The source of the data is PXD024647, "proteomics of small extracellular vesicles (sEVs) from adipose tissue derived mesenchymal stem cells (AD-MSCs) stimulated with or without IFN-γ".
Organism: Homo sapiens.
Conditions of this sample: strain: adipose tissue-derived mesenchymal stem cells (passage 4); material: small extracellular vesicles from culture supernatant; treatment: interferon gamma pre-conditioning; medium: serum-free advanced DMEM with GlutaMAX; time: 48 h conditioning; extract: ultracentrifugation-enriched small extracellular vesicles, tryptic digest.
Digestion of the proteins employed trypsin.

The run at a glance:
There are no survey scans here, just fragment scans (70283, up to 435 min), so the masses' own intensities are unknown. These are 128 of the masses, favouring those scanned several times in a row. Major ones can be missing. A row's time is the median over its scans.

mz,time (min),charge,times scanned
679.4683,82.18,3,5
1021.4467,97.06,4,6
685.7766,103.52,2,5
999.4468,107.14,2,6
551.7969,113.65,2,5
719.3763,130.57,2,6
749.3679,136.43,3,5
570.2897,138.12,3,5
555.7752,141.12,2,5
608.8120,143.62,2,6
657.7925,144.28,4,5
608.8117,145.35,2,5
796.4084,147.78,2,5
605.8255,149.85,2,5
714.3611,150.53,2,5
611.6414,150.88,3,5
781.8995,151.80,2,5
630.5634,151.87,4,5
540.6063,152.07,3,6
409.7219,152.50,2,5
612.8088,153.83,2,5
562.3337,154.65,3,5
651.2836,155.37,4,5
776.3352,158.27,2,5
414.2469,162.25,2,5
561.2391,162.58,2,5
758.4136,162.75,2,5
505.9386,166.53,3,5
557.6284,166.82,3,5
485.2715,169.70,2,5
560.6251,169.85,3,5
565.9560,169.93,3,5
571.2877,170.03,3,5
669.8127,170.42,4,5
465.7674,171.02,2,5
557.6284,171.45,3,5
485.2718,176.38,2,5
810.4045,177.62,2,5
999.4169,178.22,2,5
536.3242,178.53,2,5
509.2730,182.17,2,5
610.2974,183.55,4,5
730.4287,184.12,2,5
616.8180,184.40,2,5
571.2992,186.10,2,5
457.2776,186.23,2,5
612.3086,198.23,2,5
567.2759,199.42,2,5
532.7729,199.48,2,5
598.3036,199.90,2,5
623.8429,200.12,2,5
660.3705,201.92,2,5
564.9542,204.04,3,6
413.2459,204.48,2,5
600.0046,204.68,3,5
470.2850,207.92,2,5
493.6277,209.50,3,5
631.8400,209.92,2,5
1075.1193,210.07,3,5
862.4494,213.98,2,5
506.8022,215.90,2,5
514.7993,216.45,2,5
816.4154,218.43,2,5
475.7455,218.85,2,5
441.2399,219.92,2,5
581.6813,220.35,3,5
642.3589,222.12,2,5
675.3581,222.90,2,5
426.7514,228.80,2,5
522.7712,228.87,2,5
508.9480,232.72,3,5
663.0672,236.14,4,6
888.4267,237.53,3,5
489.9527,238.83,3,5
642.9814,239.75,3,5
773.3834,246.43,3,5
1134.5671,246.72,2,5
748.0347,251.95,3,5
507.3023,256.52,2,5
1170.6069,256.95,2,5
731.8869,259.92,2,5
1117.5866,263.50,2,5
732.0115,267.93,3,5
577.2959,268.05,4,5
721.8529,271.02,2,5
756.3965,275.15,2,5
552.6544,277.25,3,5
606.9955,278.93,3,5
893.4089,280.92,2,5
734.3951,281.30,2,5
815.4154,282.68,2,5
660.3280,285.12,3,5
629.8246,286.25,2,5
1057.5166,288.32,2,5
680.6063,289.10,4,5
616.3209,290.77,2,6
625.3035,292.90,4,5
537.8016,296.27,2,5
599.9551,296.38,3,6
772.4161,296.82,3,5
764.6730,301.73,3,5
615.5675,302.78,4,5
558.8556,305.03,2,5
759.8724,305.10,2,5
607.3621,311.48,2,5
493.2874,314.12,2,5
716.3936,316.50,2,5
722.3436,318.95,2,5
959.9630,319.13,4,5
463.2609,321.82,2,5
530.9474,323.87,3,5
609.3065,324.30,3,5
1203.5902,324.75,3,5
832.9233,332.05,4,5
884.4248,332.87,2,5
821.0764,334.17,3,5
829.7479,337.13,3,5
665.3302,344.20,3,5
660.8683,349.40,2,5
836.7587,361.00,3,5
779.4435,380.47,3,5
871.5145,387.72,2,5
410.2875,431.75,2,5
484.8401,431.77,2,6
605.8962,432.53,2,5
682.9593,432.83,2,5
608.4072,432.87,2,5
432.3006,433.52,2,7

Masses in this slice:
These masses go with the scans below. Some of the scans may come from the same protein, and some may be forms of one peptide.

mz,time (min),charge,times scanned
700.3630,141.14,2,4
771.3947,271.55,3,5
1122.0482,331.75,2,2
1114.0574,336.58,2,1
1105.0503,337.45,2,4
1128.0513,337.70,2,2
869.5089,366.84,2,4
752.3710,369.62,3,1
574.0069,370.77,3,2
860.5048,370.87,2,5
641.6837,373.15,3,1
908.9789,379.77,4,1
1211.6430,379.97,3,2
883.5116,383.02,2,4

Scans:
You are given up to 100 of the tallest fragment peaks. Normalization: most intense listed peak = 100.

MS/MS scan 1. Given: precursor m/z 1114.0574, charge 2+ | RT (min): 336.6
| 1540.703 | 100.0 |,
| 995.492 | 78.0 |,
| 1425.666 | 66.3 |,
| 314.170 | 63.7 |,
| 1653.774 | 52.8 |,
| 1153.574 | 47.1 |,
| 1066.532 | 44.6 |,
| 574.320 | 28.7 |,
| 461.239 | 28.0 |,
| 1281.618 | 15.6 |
Leading candidate: DVVFLIDGSQSAGPEFQYVR
P(correct): 0.90
Not ruled out: none
Interpreted peaks:
* 1540.703 = y14
* 995.492 = y8
* 1425.666 = y13
* 314.170 = b3
* 1653.774 = y15
* 1153.574 = y10
* 1066.532 = y9
* 574.320 = b5
* 461.239 = b4
* 1281.618 = y11

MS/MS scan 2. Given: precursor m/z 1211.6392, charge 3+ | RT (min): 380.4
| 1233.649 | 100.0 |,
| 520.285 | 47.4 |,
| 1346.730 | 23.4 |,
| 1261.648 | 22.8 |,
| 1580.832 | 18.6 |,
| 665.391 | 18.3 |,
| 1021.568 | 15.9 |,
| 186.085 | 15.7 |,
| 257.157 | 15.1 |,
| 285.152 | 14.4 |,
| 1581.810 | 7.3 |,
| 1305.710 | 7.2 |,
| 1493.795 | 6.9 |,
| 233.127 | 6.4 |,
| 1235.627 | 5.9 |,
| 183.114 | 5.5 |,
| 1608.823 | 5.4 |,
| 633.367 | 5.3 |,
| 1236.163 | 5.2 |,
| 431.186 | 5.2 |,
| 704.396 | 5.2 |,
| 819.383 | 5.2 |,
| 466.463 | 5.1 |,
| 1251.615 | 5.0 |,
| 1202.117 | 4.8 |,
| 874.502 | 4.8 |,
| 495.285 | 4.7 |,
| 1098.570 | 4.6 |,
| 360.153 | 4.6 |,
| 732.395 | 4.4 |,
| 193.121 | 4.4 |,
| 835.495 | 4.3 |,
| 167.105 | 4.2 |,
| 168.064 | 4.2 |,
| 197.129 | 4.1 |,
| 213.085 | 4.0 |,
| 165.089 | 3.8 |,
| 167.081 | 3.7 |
Leading candidate: unidentified

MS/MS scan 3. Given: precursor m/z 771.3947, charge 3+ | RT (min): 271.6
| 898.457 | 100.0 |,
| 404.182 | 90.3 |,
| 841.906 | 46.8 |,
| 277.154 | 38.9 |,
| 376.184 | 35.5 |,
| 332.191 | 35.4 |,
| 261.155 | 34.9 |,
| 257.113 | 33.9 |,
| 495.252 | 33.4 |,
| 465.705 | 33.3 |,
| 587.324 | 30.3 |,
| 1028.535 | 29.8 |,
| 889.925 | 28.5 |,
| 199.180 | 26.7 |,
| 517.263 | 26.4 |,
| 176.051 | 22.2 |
Leading candidate: [Formyl]-VEFLLNAHSSKDEVQNAVQR
P(correct): 0.35
Not ruled out: none
Interpreted peaks:
* 898.457 = y16++
* 404.182 = b3
* 841.906 = y15++
* 376.184 = a3
* 257.113 = b2
* 587.324 = y5
* 1028.535 = y18++
* 517.263 = b4

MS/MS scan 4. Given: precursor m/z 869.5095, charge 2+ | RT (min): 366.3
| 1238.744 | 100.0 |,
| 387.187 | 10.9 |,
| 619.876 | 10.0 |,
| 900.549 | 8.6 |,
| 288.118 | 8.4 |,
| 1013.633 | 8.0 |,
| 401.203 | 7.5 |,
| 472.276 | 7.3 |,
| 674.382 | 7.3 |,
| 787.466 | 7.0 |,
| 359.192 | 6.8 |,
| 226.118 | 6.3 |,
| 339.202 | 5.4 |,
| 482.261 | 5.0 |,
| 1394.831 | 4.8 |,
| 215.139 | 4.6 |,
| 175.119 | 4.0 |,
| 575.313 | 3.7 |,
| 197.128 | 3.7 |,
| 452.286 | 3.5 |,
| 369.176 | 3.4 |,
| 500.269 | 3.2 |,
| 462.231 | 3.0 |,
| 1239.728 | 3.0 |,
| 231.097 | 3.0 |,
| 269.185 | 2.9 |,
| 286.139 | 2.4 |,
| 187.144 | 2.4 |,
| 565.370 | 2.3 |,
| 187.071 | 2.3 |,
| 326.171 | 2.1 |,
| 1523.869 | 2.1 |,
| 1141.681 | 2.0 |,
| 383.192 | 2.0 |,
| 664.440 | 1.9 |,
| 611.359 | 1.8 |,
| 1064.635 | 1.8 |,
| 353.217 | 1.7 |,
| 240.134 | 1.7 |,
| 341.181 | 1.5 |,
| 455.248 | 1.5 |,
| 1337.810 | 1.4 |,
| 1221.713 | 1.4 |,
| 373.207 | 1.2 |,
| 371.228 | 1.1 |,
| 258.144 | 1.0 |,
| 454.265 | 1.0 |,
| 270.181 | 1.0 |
Leading candidate: ITEGVPQLLIVLTADR
P(correct): 0.99
Not ruled out: none
Interpreted peaks:
* 1238.744 = y11
* 387.187 = internal TEGV
* 619.876 = y11++
* 900.549 = y8
* 288.118 = internal TEG
* 1013.633 = y9
* 401.203 = b4
* 472.276 = a5
* 674.382 = y6
* 787.466 = y7
* 226.118 = internal PQ
* 339.202 = internal PQL
* 482.261 = b5-H2O
* 1394.831 = y13
* 215.139 = b2
* 175.119 = y1
* 575.313 = y5
* 197.128 = b2-H2O
* 452.286 = internal PQLL
* 500.269 = b5
* 462.231 = y4
* 231.097 = internal TE
* 286.139 = internal EGV
* 187.144 = a2
* 565.370 = internal PQLLI
* 187.071 = internal EG
* 326.171 = b3-H2O
* 1523.869 = y14
* 383.192 = b4-H2O
* 664.440 = internal PQLLIV
* 611.359 = y11-NH3++
* 1064.635 = b10
* 1337.810 = y12
* 1221.713 = y11-NH3
* 373.207 = a4

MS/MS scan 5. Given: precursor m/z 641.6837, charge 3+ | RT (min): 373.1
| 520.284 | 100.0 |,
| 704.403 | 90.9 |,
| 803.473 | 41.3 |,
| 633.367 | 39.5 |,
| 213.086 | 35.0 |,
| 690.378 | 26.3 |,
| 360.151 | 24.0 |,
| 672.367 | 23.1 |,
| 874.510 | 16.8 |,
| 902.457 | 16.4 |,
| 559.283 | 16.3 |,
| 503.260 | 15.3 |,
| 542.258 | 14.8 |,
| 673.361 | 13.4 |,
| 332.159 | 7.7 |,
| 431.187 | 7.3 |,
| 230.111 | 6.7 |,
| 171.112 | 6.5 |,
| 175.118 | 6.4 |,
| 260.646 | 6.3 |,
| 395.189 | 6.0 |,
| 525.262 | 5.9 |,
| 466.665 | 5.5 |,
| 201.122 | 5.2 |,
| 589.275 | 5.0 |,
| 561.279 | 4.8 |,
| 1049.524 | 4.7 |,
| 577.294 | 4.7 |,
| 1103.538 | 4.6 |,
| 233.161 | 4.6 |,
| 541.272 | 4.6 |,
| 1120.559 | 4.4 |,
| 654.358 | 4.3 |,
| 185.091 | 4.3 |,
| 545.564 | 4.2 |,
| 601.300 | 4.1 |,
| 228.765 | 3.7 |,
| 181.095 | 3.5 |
Leading candidate: QTISFIPDFAVAIPTFR
P(correct): 0.99
Not ruled out: none
Interpreted peaks:
* 520.284 = y4
* 704.403 = y6
* 803.473 = y7
* 633.367 = y5
* 213.086 = b2-NH3
* 690.378 = b6
* 360.151 = internal PDF
* 672.367 = b6-H2O
* 874.510 = y8
* 902.457 = b8
* 559.283 = b5-H2O
* 503.260 = y4-NH3
* 431.187 = internal PDFA
* 230.111 = b2
* 171.112 = internal AV
* 175.118 = y1
* 260.646 = y4++
* 201.122 = internal IS
* 1049.524 = b9
* 577.294 = b5
* 1103.538 = b10-NH3
* 1120.559 = b10

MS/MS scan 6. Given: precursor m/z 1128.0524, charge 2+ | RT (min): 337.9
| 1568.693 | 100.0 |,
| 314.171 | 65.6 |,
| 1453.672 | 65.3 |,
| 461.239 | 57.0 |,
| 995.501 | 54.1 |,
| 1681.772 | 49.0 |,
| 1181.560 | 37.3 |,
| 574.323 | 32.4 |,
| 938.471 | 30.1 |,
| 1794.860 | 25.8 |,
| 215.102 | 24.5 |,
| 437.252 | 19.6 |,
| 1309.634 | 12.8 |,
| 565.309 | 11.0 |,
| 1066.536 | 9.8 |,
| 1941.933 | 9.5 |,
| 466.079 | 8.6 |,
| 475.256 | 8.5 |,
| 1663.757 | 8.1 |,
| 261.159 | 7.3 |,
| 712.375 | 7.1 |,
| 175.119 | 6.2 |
Compared with scan 1, the neutral mass is about 27.99 Da heavier. Recurring here: that scan's b3, b4, b5, y8 and y9. Shifted by that mass: that scan's y10 to 1181.560, y13 to 1453.672, y14 to 1568.693, y15 to 1681.772.
Leading candidate: DVVFLIDGSQS[Formyl]AGPEFQYVR
P(correct): 0.90
Not ruled out: none
Interpreted peaks:
* 1568.693 = y14
* 314.171 = b3
* 1453.672 = y13
* 461.239 = b4
* 995.501 = y8
* 1681.772 = y15
* 1181.560 = y10
* 574.323 = b5
* 938.471 = y7
* 1794.860 = y16
* 215.102 = b2
* 437.252 = y3
* 565.309 = y4
* 1066.536 = y9
* 1941.933 = y17
* 1663.757 = y15-H2O
* 261.159 = internal FL
* 712.375 = y5
* 175.119 = y1

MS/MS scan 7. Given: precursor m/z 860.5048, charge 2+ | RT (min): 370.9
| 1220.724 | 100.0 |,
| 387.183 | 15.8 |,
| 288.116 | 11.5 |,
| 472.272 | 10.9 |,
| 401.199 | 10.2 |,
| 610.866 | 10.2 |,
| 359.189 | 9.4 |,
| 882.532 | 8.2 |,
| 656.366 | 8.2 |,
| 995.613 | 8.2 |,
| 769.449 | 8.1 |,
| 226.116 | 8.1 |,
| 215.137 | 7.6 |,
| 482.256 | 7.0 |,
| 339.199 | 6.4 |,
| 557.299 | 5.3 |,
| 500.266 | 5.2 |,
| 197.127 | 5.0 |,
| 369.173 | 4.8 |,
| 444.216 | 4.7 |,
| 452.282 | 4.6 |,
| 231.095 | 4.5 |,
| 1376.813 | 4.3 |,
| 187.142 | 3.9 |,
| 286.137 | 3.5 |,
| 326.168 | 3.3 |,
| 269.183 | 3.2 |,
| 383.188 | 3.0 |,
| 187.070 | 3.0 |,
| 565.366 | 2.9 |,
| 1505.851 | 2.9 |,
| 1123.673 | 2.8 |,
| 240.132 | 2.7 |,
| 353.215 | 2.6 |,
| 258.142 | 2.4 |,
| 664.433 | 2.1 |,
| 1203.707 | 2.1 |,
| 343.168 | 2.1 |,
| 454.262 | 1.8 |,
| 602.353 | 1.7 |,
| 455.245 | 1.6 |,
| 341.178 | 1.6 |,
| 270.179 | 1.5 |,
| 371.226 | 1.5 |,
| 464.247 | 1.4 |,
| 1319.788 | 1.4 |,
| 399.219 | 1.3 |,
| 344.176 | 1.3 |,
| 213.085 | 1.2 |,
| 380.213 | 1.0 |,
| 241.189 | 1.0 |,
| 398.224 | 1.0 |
Relative to scan 4, the neutral mass is about 18.01 Da lighter. The peaks in common include scan 4's b2, b4 and b5. Shifted by that mass: that scan's y4 to 444.216, y5 to 557.299, y6 to 656.366, y7 to 769.449, y8 to 882.532.
Leading candidate: ITEGVPQLLIVLTAD[Dehydrated]R
P(correct): 0.80
Not ruled out: ITEGVPQLLIVLT[Dehydrated]ADR (0.05)
The fragments leave the site open.
Interpreted peaks, assuming the first:
* 1220.724 = y11
* 387.183 = internal TEGV
* 288.116 = internal TEG
* 472.272 = a5
* 401.199 = b4
* 610.866 = y11++
* 882.532 = y8
* 656.366 = y6
* 995.613 = y9
* 769.449 = y7
* 226.116 = internal PQ
* 215.137 = b2
* 482.256 = b5-H2O
* 339.199 = internal PQL
* 557.299 = y5
* 500.266 = b5
* 197.127 = b2-H2O
* 444.216 = y4
* 452.282 = internal PQLL
* 231.095 = internal TE
* 1376.813 = y13
* 187.142 = a2
* 286.137 = internal EGV
* 326.168 = b3-H2O
* 383.188 = b4-H2O
* 187.070 = internal EG
* 565.366 = internal PQLLI
* 1505.851 = y14
* 1123.673 = y10
* 664.433 = internal PQLLIV
* 1203.707 = y11-NH3
* 343.168 = y3
* 602.353 = y11-NH3++
* 1319.788 = y12
* 344.176 = b3
* 213.085 = internal TE-H2O

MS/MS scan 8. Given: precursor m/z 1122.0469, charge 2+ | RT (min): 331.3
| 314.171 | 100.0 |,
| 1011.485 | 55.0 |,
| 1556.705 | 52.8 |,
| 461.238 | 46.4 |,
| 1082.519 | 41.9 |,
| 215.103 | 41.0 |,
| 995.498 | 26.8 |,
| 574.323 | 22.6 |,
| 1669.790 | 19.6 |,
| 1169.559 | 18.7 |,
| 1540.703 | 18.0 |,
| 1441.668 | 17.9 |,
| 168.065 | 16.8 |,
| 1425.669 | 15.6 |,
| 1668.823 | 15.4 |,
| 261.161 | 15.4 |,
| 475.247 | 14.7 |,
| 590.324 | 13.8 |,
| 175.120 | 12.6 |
Relative to scan 1, the neutral mass is about 15.98 Da heavier. The peaks in common include scan 1's b3, b4 and b5. Moved by the same mass: scan 1's y8 to 1011.485, y9 to 1082.519, y10 to 1169.559, y13 to 1441.668, y14 to 1556.705.
Leading candidate: DVVFLIDGSQSAGP[Oxidation]EFQYVR
P(correct): 0.65
Not ruled out: none
Interpreted peaks:
* 314.171 = b3
* 1011.485 = y8
* 1556.705 = y14
* 461.238 = b4
* 1082.519 = y9
* 215.103 = b2
* 574.323 = b5
* 1669.790 = y15
* 1169.559 = y10
* 1441.668 = y13
* 261.161 = internal FL
* 175.120 = y1

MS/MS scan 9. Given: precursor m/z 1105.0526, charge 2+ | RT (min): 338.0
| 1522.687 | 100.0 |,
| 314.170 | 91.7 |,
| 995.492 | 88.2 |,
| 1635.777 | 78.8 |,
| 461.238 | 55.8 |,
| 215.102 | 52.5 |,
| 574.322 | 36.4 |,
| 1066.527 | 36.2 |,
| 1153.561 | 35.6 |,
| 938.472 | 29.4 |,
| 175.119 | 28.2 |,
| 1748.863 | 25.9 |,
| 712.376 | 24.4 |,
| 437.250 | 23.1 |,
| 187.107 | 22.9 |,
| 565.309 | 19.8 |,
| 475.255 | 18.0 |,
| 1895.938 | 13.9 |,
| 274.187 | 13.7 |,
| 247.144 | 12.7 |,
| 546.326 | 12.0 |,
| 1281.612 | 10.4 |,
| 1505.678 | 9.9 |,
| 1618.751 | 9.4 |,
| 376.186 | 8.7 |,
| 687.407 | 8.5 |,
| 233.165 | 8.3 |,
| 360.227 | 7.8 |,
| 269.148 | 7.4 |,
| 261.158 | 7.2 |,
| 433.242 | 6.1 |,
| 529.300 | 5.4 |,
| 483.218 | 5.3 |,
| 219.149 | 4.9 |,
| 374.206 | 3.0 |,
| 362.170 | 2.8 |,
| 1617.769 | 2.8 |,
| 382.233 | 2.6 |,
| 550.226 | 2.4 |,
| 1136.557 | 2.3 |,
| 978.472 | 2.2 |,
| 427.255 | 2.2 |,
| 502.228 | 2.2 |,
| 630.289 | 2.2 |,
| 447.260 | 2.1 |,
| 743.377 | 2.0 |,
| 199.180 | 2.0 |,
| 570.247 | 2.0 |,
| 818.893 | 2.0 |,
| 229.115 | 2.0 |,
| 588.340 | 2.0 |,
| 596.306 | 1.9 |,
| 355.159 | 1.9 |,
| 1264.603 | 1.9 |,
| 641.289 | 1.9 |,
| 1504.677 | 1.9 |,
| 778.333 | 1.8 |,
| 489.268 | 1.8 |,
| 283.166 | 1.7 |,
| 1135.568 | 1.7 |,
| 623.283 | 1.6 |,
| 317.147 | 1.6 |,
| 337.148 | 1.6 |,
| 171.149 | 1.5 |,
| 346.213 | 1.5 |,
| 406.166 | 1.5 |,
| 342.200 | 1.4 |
Relative to scan 1, this peptide measures about 18.01 Da lighter. The peaks in common include that scan's b3, b4, b5, y8, y9, y10 and y11. Moved by the same mass: that scan's y14 to 1522.687, y15 to 1635.777.
Leading candidate: DVVFLID[Dehydrated]GSQSAGPEFQYVR
P(correct): 0.70
Not ruled out: DVVFLIDGS[Dehydrated]QSAGPEFQYVR (0.15)
The fragments leave the site open.
Interpreted peaks, assuming the first:
* 1522.687 = y14
* 314.170 = b3
* 995.492 = y8
* 1635.777 = y15
* 461.238 = b4
* 215.102 = b2
* 574.322 = b5
* 1066.527 = y9
* 1153.561 = y10
* 938.472 = y7
* 175.119 = y1
* 1748.863 = y16
* 712.376 = y5
* 437.250 = y3
* 187.107 = a2
* 565.309 = y4
* 1895.938 = y17
* 274.187 = y2
* 247.144 = internal VF
* 546.326 = a5
* 1281.612 = y11
* 1618.751 = y15-NH3
* 687.407 = b6
* 233.165 = internal FL-CO
* 360.227 = internal VFL
* 261.158 = internal FL
* 433.242 = a4
* 219.149 = internal VF-CO
* 1617.769 = y15-H2O
* 978.472 = y8-NH3
* 502.228 = internal PEFQ
* 355.159 = internal ID[Dehydrated]GS
* 1264.603 = y11-NH3
* 1504.677 = y14-H2O
* 346.213 = internal VVF

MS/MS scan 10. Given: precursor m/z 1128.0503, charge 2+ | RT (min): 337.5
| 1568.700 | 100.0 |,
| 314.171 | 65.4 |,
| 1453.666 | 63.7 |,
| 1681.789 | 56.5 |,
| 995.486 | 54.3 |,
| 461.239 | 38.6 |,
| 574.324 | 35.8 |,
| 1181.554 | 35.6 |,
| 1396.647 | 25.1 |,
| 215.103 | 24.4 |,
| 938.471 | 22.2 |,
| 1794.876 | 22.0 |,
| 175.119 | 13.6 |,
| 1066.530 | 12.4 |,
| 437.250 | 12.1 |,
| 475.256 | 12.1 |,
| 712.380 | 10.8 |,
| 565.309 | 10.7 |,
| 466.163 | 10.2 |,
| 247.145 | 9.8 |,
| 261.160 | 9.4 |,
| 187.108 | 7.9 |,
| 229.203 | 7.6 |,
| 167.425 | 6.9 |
Same precursor as scan 6 and at about the same time. Recurring here: that scan's y7, y8, y9, y10, y13, y14, y15 and y16.
Leading candidate: DVVFLIDGSQS[Formyl]AGPEFQYVR
P(correct): 0.90
Not ruled out: none
Interpreted peaks:
* 1568.700 = y14
* 314.171 = b3
* 1453.666 = y13
* 1681.789 = y15
* 995.486 = y8
* 461.239 = b4
* 574.324 = b5
* 1181.554 = y10
* 1396.647 = y12
* 215.103 = b2
* 938.471 = y7
* 1794.876 = y16
* 175.119 = y1
* 1066.530 = y9
* 437.250 = y3
* 712.380 = y5
* 565.309 = y4
* 247.145 = internal VF
* 261.160 = internal FL
* 187.108 = a2

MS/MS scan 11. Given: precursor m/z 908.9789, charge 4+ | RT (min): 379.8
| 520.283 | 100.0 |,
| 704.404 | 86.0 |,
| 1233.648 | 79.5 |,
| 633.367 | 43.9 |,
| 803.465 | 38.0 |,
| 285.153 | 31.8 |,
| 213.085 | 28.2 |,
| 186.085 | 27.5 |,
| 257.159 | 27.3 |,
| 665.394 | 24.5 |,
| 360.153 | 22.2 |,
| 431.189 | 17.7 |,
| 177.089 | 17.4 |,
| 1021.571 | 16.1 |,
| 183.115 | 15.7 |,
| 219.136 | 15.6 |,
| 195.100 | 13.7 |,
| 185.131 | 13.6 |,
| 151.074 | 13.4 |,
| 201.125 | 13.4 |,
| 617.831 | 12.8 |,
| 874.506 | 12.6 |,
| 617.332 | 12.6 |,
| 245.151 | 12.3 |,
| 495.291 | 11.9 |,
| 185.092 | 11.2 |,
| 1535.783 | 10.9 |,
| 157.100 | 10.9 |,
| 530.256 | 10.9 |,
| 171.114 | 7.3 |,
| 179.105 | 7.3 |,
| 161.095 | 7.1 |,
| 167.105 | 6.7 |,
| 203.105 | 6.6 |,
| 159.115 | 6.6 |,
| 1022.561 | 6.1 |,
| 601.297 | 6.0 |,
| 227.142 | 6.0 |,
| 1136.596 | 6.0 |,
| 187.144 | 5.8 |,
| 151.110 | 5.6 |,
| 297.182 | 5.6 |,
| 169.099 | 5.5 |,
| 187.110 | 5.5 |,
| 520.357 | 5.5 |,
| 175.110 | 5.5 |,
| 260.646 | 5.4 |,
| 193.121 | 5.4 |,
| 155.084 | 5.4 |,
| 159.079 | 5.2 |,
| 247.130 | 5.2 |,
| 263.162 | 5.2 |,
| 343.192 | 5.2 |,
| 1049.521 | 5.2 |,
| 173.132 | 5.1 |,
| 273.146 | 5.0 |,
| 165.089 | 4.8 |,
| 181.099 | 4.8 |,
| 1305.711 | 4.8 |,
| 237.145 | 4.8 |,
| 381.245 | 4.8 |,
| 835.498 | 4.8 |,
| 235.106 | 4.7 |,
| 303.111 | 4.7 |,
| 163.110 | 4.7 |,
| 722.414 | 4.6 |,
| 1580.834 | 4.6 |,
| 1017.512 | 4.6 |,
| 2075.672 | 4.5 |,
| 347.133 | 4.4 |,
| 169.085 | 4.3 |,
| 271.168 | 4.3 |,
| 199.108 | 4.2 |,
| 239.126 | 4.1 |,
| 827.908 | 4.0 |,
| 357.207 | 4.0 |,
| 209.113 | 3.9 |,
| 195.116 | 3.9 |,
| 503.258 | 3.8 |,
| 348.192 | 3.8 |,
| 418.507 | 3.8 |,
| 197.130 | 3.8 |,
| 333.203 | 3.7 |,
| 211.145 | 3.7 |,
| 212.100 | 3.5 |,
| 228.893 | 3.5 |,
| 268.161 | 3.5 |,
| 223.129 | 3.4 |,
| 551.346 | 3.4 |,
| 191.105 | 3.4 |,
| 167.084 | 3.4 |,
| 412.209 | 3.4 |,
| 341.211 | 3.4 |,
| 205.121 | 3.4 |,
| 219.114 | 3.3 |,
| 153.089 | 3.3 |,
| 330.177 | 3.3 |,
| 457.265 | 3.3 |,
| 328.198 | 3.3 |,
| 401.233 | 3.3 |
Leading candidate: no confident match

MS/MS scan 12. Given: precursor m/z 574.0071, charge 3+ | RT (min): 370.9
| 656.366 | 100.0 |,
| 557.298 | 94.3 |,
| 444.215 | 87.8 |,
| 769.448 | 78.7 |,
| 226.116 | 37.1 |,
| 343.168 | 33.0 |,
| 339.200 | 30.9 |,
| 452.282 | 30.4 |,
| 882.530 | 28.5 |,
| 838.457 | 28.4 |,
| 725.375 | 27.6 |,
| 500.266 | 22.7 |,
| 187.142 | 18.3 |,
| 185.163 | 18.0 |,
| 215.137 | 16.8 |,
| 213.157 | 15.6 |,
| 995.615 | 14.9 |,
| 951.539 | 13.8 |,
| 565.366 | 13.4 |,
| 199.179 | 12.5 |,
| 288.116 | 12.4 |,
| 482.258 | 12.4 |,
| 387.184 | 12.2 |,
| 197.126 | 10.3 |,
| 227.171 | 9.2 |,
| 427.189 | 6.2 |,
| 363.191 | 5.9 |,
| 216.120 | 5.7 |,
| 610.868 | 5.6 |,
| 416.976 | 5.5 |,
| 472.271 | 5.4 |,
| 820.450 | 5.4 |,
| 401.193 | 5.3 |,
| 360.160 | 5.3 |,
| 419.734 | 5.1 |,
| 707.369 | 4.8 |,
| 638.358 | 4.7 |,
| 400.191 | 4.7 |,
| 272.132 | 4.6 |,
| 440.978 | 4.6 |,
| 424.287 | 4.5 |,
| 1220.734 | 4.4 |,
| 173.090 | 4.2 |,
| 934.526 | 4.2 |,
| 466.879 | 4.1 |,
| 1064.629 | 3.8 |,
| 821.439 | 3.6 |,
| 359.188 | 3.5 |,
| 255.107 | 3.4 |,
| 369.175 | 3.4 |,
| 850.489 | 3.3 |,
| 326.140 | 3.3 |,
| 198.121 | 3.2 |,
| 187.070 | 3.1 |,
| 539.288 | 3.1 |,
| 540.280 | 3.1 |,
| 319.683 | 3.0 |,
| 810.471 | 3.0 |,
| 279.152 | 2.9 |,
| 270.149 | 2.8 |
Relative to scan 4, the neutral mass is about 18.00 Da lighter. The peaks in common include scan 4's b2, b5 and b10. Moved by the same mass: scan 4's y4 to 444.215, y5 to 557.298, y6 to 656.366, y7 to 769.448, y8 to 882.530.
Leading candidate: ITEGVPQLLIVLTAD[Dehydrated]R
P(correct): 0.85
Not ruled out: none
Interpreted peaks:
* 656.366 = y6
* 557.298 = y5
* 444.215 = y4
* 769.448 = y7
* 226.116 = internal PQ
* 343.168 = y3
* 339.200 = internal PQL
* 452.282 = internal PQLL
* 882.530 = y8
* 838.457 = b8
* 725.375 = b7
* 500.266 = b5
* 187.142 = a2
* 185.163 = internal IV-CO
* 215.137 = b2
* 213.157 = internal IV
* 995.615 = y9
* 951.539 = b9
* 565.366 = internal PQLLI
* 199.179 = internal LL-CO
* 288.116 = internal TEG
* 482.258 = b5-H2O
* 387.184 = internal TEGV
* 197.126 = b2-H2O
* 227.171 = internal LL
* 427.189 = y4-NH3
* 610.868 = y11++
* 472.271 = a5
* 820.450 = b8-H2O
* 707.369 = b7-H2O
* 638.358 = y6-H2O
* 272.132 = y2
* 1220.734 = y11
* 173.090 = internal TA
* 1064.629 = b10
* 821.439 = b8-NH3
* 255.107 = y2-NH3
* 326.140 = y3-NH3
* 198.121 = internal PQ-CO
* 187.070 = internal EG
* 539.288 = y5-H2O
* 319.683 = y6-H2O++
* 279.152 = y5++
* 270.149 = y5-H2O++

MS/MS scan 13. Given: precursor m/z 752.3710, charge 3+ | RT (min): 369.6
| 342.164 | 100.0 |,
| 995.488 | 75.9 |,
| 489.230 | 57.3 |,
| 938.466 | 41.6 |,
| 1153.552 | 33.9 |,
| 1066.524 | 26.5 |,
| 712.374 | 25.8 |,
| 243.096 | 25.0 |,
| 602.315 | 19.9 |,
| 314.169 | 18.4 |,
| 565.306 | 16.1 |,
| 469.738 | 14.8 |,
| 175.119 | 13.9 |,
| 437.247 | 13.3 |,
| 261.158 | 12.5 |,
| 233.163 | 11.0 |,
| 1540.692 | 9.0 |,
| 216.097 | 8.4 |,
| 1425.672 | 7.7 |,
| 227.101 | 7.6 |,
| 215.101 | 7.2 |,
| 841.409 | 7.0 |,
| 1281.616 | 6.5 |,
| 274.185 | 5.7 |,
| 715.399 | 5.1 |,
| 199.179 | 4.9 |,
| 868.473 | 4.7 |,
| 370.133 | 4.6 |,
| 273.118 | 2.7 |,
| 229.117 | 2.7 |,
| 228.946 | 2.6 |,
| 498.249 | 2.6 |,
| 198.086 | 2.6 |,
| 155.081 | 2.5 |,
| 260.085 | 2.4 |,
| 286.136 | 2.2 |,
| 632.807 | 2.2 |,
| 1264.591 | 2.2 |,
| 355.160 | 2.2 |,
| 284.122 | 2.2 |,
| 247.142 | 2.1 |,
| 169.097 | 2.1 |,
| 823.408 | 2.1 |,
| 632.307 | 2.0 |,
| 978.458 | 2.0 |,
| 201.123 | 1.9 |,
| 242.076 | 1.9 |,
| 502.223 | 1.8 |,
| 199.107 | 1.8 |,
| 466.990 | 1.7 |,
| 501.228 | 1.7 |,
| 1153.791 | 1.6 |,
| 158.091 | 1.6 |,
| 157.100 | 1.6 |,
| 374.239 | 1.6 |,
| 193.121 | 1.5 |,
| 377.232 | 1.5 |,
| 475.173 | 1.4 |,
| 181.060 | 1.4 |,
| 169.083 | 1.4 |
The same neutral mass as scan 6, in a different charge state, but 32 min later. A modification may sit on another residue here, which would move the fragments between the two sites. Recurring here: scan 6's y1, y3, y4, y5, y7, y8 and y9.
Leading candidate: [Formyl]-DVVFLIDGSQSAGPEFQYVR
P(correct): 0.90
Not ruled out: none
Interpreted peaks:
* 342.164 = b3
* 995.488 = y8
* 489.230 = b4
* 938.466 = y7
* 1153.552 = y10
* 1066.524 = y9
* 712.374 = y5
* 243.096 = b2
* 602.315 = b5
* 314.169 = a3
* 565.306 = y4
* 469.738 = y7++
* 175.119 = y1
* 437.247 = y3
* 261.158 = internal FL
* 233.163 = internal FL-CO
* 1540.692 = y14
* 216.097 = internal SQ
* 1425.672 = y13
* 227.101 = internal PE
* 215.101 = a2
* 841.409 = y6
* 1281.616 = y11
* 274.185 = y2
* 715.399 = b6
* 273.118 = internal GSQ
* 229.117 = internal ID
* 498.249 = y8++
* 198.086 = internal SQ-H2O
* 155.081 = internal GP
* 260.085 = internal DGS
* 286.136 = internal IDG
* 632.807 = y11-H2O++ M+1
* 1264.591 = y11-NH3
* 355.160 = internal AGPE
* 284.122 = internal GPE
* 247.142 = internal VF
* 823.408 = y6-H2O
* 632.307 = y11-H2O++
* 978.458 = y8-NH3
* 201.123 = internal ID-CO
* 242.076 = internal DGS-H2O
* 502.223 = internal PEFQ
* 199.107 = internal PE-CO
* 158.091 = y1-NH3
* 374.239 = internal FLI

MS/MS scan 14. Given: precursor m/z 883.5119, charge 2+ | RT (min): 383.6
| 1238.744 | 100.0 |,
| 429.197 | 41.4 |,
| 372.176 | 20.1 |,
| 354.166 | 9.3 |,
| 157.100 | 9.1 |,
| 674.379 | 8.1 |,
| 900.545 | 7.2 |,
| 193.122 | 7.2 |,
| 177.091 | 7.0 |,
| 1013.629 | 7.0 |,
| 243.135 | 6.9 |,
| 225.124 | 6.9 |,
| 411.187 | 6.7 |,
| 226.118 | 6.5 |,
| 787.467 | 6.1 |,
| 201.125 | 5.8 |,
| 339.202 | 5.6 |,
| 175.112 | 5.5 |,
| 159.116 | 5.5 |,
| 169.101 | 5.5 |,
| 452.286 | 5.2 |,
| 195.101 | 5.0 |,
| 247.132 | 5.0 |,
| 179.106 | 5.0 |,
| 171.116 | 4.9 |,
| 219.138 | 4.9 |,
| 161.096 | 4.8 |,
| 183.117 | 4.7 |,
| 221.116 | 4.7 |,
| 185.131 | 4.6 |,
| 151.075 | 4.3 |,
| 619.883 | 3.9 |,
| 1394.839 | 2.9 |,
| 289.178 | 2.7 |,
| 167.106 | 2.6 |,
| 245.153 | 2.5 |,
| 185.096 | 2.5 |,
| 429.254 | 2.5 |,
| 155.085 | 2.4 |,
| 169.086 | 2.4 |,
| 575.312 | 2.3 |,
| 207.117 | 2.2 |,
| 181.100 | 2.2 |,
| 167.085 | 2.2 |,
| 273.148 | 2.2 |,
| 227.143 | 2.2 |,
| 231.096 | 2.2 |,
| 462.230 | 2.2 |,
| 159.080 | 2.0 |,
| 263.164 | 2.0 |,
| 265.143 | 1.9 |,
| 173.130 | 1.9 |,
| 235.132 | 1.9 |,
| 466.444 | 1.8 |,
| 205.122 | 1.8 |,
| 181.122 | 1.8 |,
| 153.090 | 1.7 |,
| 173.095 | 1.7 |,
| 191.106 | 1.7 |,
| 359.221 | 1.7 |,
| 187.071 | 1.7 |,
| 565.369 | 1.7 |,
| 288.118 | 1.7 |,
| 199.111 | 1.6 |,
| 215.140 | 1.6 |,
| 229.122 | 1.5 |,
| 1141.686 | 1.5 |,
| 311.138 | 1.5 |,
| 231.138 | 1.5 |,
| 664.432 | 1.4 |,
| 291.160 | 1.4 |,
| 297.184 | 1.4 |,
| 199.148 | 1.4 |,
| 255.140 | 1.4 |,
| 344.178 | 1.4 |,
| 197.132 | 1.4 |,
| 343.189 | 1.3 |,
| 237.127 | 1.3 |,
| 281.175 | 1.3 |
Compared with scan 4, the neutral mass is about 28.00 Da heavier. Shared peaks include scan 4's y5, y6, y7, y8, y9, y11, y11++ and y13. Moved by the same mass: scan 4's b4 to 429.197.
Leading candidate: [Formyl]-ITEGVPQLLIVLTADR
P(correct): 0.85
Not ruled out: none
Interpreted peaks:
* 1238.744 = y11
* 429.197 = b4
* 372.176 = b3
* 354.166 = b3-H2O
* 674.379 = y6
* 900.545 = y8
* 1013.629 = y9
* 243.135 = b2
* 225.124 = b2-H2O
* 411.187 = b4-H2O
* 226.118 = internal PQ
* 787.467 = y7
* 339.202 = internal PQL
* 452.286 = internal PQLL
* 619.883 = y11++
* 1394.839 = y13
* 575.312 = y5
* 231.096 = internal TE
* 462.230 = y4
* 187.071 = internal EG
* 565.369 = internal PQLLI
* 288.118 = internal TEG
* 215.140 = a2
* 1141.686 = y10
* 344.178 = a3

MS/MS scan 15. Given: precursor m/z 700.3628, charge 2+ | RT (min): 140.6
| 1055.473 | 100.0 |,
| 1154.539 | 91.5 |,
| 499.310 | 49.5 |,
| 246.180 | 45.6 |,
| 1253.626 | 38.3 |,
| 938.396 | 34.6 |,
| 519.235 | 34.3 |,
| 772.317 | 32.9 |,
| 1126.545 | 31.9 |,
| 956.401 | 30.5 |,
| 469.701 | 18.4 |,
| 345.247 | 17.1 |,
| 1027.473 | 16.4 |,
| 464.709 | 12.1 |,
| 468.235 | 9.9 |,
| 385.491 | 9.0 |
Leading candidate: S[Formyl]GDDVRNPSVVVK
P(correct): 0.40
Not ruled out: [Formyl]-SGDDVRNPSVVVK (0.35)
The fragments leave the site open.
Interpreted peaks, assuming the first:
* 1055.473 = b10
* 1154.539 = b11
* 499.310 = y9++
* 246.180 = y2
* 938.396 = b9-H2O
* 519.235 = b10-H2O++
* 772.317 = b7
* 1126.545 = a11
* 956.401 = b9
* 469.701 = b9-H2O++
* 345.247 = y3
* 1027.473 = a10

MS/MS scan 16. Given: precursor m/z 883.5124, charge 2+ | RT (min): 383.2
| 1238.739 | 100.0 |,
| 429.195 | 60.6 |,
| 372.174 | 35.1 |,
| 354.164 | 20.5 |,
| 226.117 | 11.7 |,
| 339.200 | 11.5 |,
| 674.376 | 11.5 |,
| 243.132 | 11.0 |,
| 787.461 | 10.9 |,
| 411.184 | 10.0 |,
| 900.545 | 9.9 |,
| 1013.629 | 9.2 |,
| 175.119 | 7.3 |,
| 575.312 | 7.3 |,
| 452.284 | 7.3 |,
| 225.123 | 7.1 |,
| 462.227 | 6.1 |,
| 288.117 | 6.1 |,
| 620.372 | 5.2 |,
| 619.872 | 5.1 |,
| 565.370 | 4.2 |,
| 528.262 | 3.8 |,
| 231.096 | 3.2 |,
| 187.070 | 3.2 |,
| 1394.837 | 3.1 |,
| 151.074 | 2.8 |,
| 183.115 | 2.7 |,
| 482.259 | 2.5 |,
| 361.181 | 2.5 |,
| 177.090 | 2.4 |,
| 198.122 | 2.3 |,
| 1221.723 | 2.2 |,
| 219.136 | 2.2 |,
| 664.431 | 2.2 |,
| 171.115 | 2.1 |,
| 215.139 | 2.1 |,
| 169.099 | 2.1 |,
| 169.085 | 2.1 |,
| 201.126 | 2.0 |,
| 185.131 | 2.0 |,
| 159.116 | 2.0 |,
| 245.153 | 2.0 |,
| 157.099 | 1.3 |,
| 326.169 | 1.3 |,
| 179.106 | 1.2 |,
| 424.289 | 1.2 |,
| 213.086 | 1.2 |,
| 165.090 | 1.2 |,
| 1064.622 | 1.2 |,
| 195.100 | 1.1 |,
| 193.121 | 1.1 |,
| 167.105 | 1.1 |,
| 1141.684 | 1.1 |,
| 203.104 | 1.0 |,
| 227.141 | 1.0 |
Same precursor as scan 14 and at about the same time. Recurring here: scan 14's y6, y7, y8, y9, y10, y11, y11++ and y13.
Leading candidate: [Formyl]-ITEGVPQLLIVLTADR
P(correct): 0.85
Not ruled out: none
Interpreted peaks:
* 1238.739 = y11
* 429.195 = b4
* 372.174 = b3
* 354.164 = b3-H2O
* 226.117 = internal PQ
* 339.200 = internal PQL
* 674.376 = y6
* 243.132 = b2
* 787.461 = y7
* 411.184 = b4-H2O
* 900.545 = y8
* 1013.629 = y9
* 175.119 = y1
* 575.312 = y5
* 452.284 = internal PQLL
* 225.123 = b2-H2O
* 462.227 = y4
* 288.117 = internal TEG
* 620.372 = y11++ M+1
* 619.872 = y11++
* 565.370 = internal PQLLI
* 528.262 = b5
* 231.096 = internal TE
* 187.070 = internal EG
* 1394.837 = y13
* 361.181 = y3
* 198.122 = internal PQ-CO
* 1221.723 = y11-NH3
* 664.431 = internal PQLLIV
* 215.139 = a2
* 213.086 = internal TE-H2O
* 1141.684 = y10

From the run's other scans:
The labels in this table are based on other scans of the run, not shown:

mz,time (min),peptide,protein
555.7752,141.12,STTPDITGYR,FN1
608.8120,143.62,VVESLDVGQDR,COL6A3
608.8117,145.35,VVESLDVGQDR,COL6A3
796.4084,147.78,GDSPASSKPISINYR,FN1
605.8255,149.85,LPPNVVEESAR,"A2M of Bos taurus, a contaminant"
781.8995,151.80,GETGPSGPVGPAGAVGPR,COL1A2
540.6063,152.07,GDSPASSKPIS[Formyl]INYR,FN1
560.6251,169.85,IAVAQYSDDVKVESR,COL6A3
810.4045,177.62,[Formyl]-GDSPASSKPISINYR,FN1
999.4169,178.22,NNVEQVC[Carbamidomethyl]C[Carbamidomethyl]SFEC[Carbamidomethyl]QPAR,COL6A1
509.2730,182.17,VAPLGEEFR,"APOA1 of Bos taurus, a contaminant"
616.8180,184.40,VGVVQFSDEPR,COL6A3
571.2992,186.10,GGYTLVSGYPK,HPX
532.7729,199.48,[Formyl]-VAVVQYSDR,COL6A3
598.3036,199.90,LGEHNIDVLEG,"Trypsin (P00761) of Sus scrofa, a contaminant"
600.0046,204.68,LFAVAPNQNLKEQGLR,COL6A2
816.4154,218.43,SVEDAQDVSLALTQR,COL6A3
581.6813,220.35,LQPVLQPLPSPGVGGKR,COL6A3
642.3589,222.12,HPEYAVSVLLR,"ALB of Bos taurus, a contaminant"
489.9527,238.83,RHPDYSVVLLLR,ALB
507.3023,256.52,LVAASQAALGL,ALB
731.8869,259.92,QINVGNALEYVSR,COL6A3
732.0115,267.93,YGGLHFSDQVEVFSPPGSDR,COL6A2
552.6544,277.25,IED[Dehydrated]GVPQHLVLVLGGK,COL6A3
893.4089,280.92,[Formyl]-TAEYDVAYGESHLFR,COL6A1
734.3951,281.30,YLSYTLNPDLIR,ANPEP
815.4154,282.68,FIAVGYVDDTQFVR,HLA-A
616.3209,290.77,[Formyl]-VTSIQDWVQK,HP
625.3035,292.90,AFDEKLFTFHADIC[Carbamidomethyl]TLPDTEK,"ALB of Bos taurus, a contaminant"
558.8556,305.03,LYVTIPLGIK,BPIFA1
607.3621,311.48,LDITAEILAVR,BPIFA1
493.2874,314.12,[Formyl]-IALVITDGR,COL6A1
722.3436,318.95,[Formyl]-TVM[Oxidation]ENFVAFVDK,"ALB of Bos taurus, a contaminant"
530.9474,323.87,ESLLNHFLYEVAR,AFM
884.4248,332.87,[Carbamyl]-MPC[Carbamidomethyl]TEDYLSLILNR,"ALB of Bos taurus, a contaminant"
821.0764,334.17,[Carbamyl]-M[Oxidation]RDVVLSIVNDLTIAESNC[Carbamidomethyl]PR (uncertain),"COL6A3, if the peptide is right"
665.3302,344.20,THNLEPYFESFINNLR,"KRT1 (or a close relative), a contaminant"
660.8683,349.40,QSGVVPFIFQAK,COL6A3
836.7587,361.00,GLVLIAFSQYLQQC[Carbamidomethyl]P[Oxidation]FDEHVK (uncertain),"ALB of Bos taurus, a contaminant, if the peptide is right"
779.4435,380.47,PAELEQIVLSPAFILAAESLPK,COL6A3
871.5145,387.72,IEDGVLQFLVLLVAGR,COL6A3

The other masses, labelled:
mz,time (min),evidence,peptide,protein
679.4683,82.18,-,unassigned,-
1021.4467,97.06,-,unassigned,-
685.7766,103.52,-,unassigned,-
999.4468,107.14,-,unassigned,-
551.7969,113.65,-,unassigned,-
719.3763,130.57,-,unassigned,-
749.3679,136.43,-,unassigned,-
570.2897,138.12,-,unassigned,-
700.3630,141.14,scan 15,S[Formyl]GDDVRNPSVVVK (only a guess),"COL6A3, if the peptide is right"
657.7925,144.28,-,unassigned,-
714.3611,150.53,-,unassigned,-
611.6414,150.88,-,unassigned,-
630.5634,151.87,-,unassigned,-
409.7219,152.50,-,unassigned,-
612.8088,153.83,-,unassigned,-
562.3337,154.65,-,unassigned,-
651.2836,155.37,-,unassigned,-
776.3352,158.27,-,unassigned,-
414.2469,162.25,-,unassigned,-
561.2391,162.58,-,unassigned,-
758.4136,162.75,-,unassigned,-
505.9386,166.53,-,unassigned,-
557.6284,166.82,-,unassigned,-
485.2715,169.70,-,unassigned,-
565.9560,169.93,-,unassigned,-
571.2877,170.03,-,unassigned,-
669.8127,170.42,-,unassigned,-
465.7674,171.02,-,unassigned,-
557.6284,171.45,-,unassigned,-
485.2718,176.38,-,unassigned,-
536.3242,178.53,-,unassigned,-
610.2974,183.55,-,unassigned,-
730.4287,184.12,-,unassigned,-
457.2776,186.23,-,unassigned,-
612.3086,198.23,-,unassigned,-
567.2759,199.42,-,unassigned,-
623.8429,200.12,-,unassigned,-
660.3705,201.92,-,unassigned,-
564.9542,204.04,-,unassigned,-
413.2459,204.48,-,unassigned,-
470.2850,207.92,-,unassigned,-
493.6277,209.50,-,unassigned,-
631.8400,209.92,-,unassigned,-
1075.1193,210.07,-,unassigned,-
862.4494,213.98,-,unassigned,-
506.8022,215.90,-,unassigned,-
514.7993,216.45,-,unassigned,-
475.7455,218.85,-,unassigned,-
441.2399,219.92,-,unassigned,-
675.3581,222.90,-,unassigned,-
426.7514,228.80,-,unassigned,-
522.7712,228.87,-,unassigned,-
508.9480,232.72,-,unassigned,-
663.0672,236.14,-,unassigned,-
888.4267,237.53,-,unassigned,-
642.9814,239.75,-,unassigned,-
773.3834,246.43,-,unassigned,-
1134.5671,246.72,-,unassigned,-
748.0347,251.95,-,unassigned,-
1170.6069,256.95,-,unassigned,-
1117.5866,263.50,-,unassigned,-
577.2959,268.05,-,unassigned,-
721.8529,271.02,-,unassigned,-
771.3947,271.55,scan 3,[Formyl]-VEFLLNAHSSKDEVQNAVQR (only a guess),"COL6A3, if the peptide is right"
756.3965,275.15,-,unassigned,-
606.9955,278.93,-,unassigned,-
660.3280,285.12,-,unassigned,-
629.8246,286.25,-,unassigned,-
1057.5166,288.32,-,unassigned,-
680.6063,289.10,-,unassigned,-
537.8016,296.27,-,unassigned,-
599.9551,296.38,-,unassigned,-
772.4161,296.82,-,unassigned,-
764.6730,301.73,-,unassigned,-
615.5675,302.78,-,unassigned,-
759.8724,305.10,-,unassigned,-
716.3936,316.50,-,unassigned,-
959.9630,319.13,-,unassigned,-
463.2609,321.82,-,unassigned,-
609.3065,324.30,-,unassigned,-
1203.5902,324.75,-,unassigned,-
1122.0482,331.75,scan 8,DVVFLIDGSQSAGP[Oxidation]EFQYVR (uncertain),"COL6A3, if the peptide is right"
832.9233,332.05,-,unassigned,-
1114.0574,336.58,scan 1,DVVFLIDGSQSAGPEFQYVR,COL6A3
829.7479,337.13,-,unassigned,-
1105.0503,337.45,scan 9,DVVFLID[Dehydrated]GSQSAGPEFQYVR (site uncertain),COL6A3
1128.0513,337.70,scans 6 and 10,DVVFLIDGSQS[Formyl]AGPEFQYVR,COL6A3
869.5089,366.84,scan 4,ITEGVPQLLIVLTADR,COL6A3
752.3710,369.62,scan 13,[Formyl]-DVVFLIDGSQSAGPEFQYVR,COL6A3
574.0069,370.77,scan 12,ITEGVPQLLIVLTAD[Dehydrated]R,COL6A3
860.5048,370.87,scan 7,ITEGVPQLLIVLTAD[Dehydrated]R (site uncertain),COL6A3
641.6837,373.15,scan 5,QTISFIPDFAVAIPTFR,COL6A3
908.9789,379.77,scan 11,unassigned,-
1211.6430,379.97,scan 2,unassigned,-
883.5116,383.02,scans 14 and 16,[Formyl]-ITEGVPQLLIVLTADR,COL6A3
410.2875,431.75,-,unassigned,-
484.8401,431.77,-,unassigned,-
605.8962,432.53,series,"probably a PEG-type polymer or detergent, in a series with steps of C2H4O",-
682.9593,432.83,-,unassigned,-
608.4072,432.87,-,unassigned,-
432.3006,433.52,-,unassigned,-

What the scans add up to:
- Scans 1, 4, 5, 6, 7, 9, 10, 12, 13, 14 and 16: 3 peptides of Collagen alpha-3(VI) chain (COL6A3, P12111). These scans cover residues 1128-1143, 1176-1192 and 1233-1252 of its 3177 residues. Scans 3, 8 and 15 may belong here too.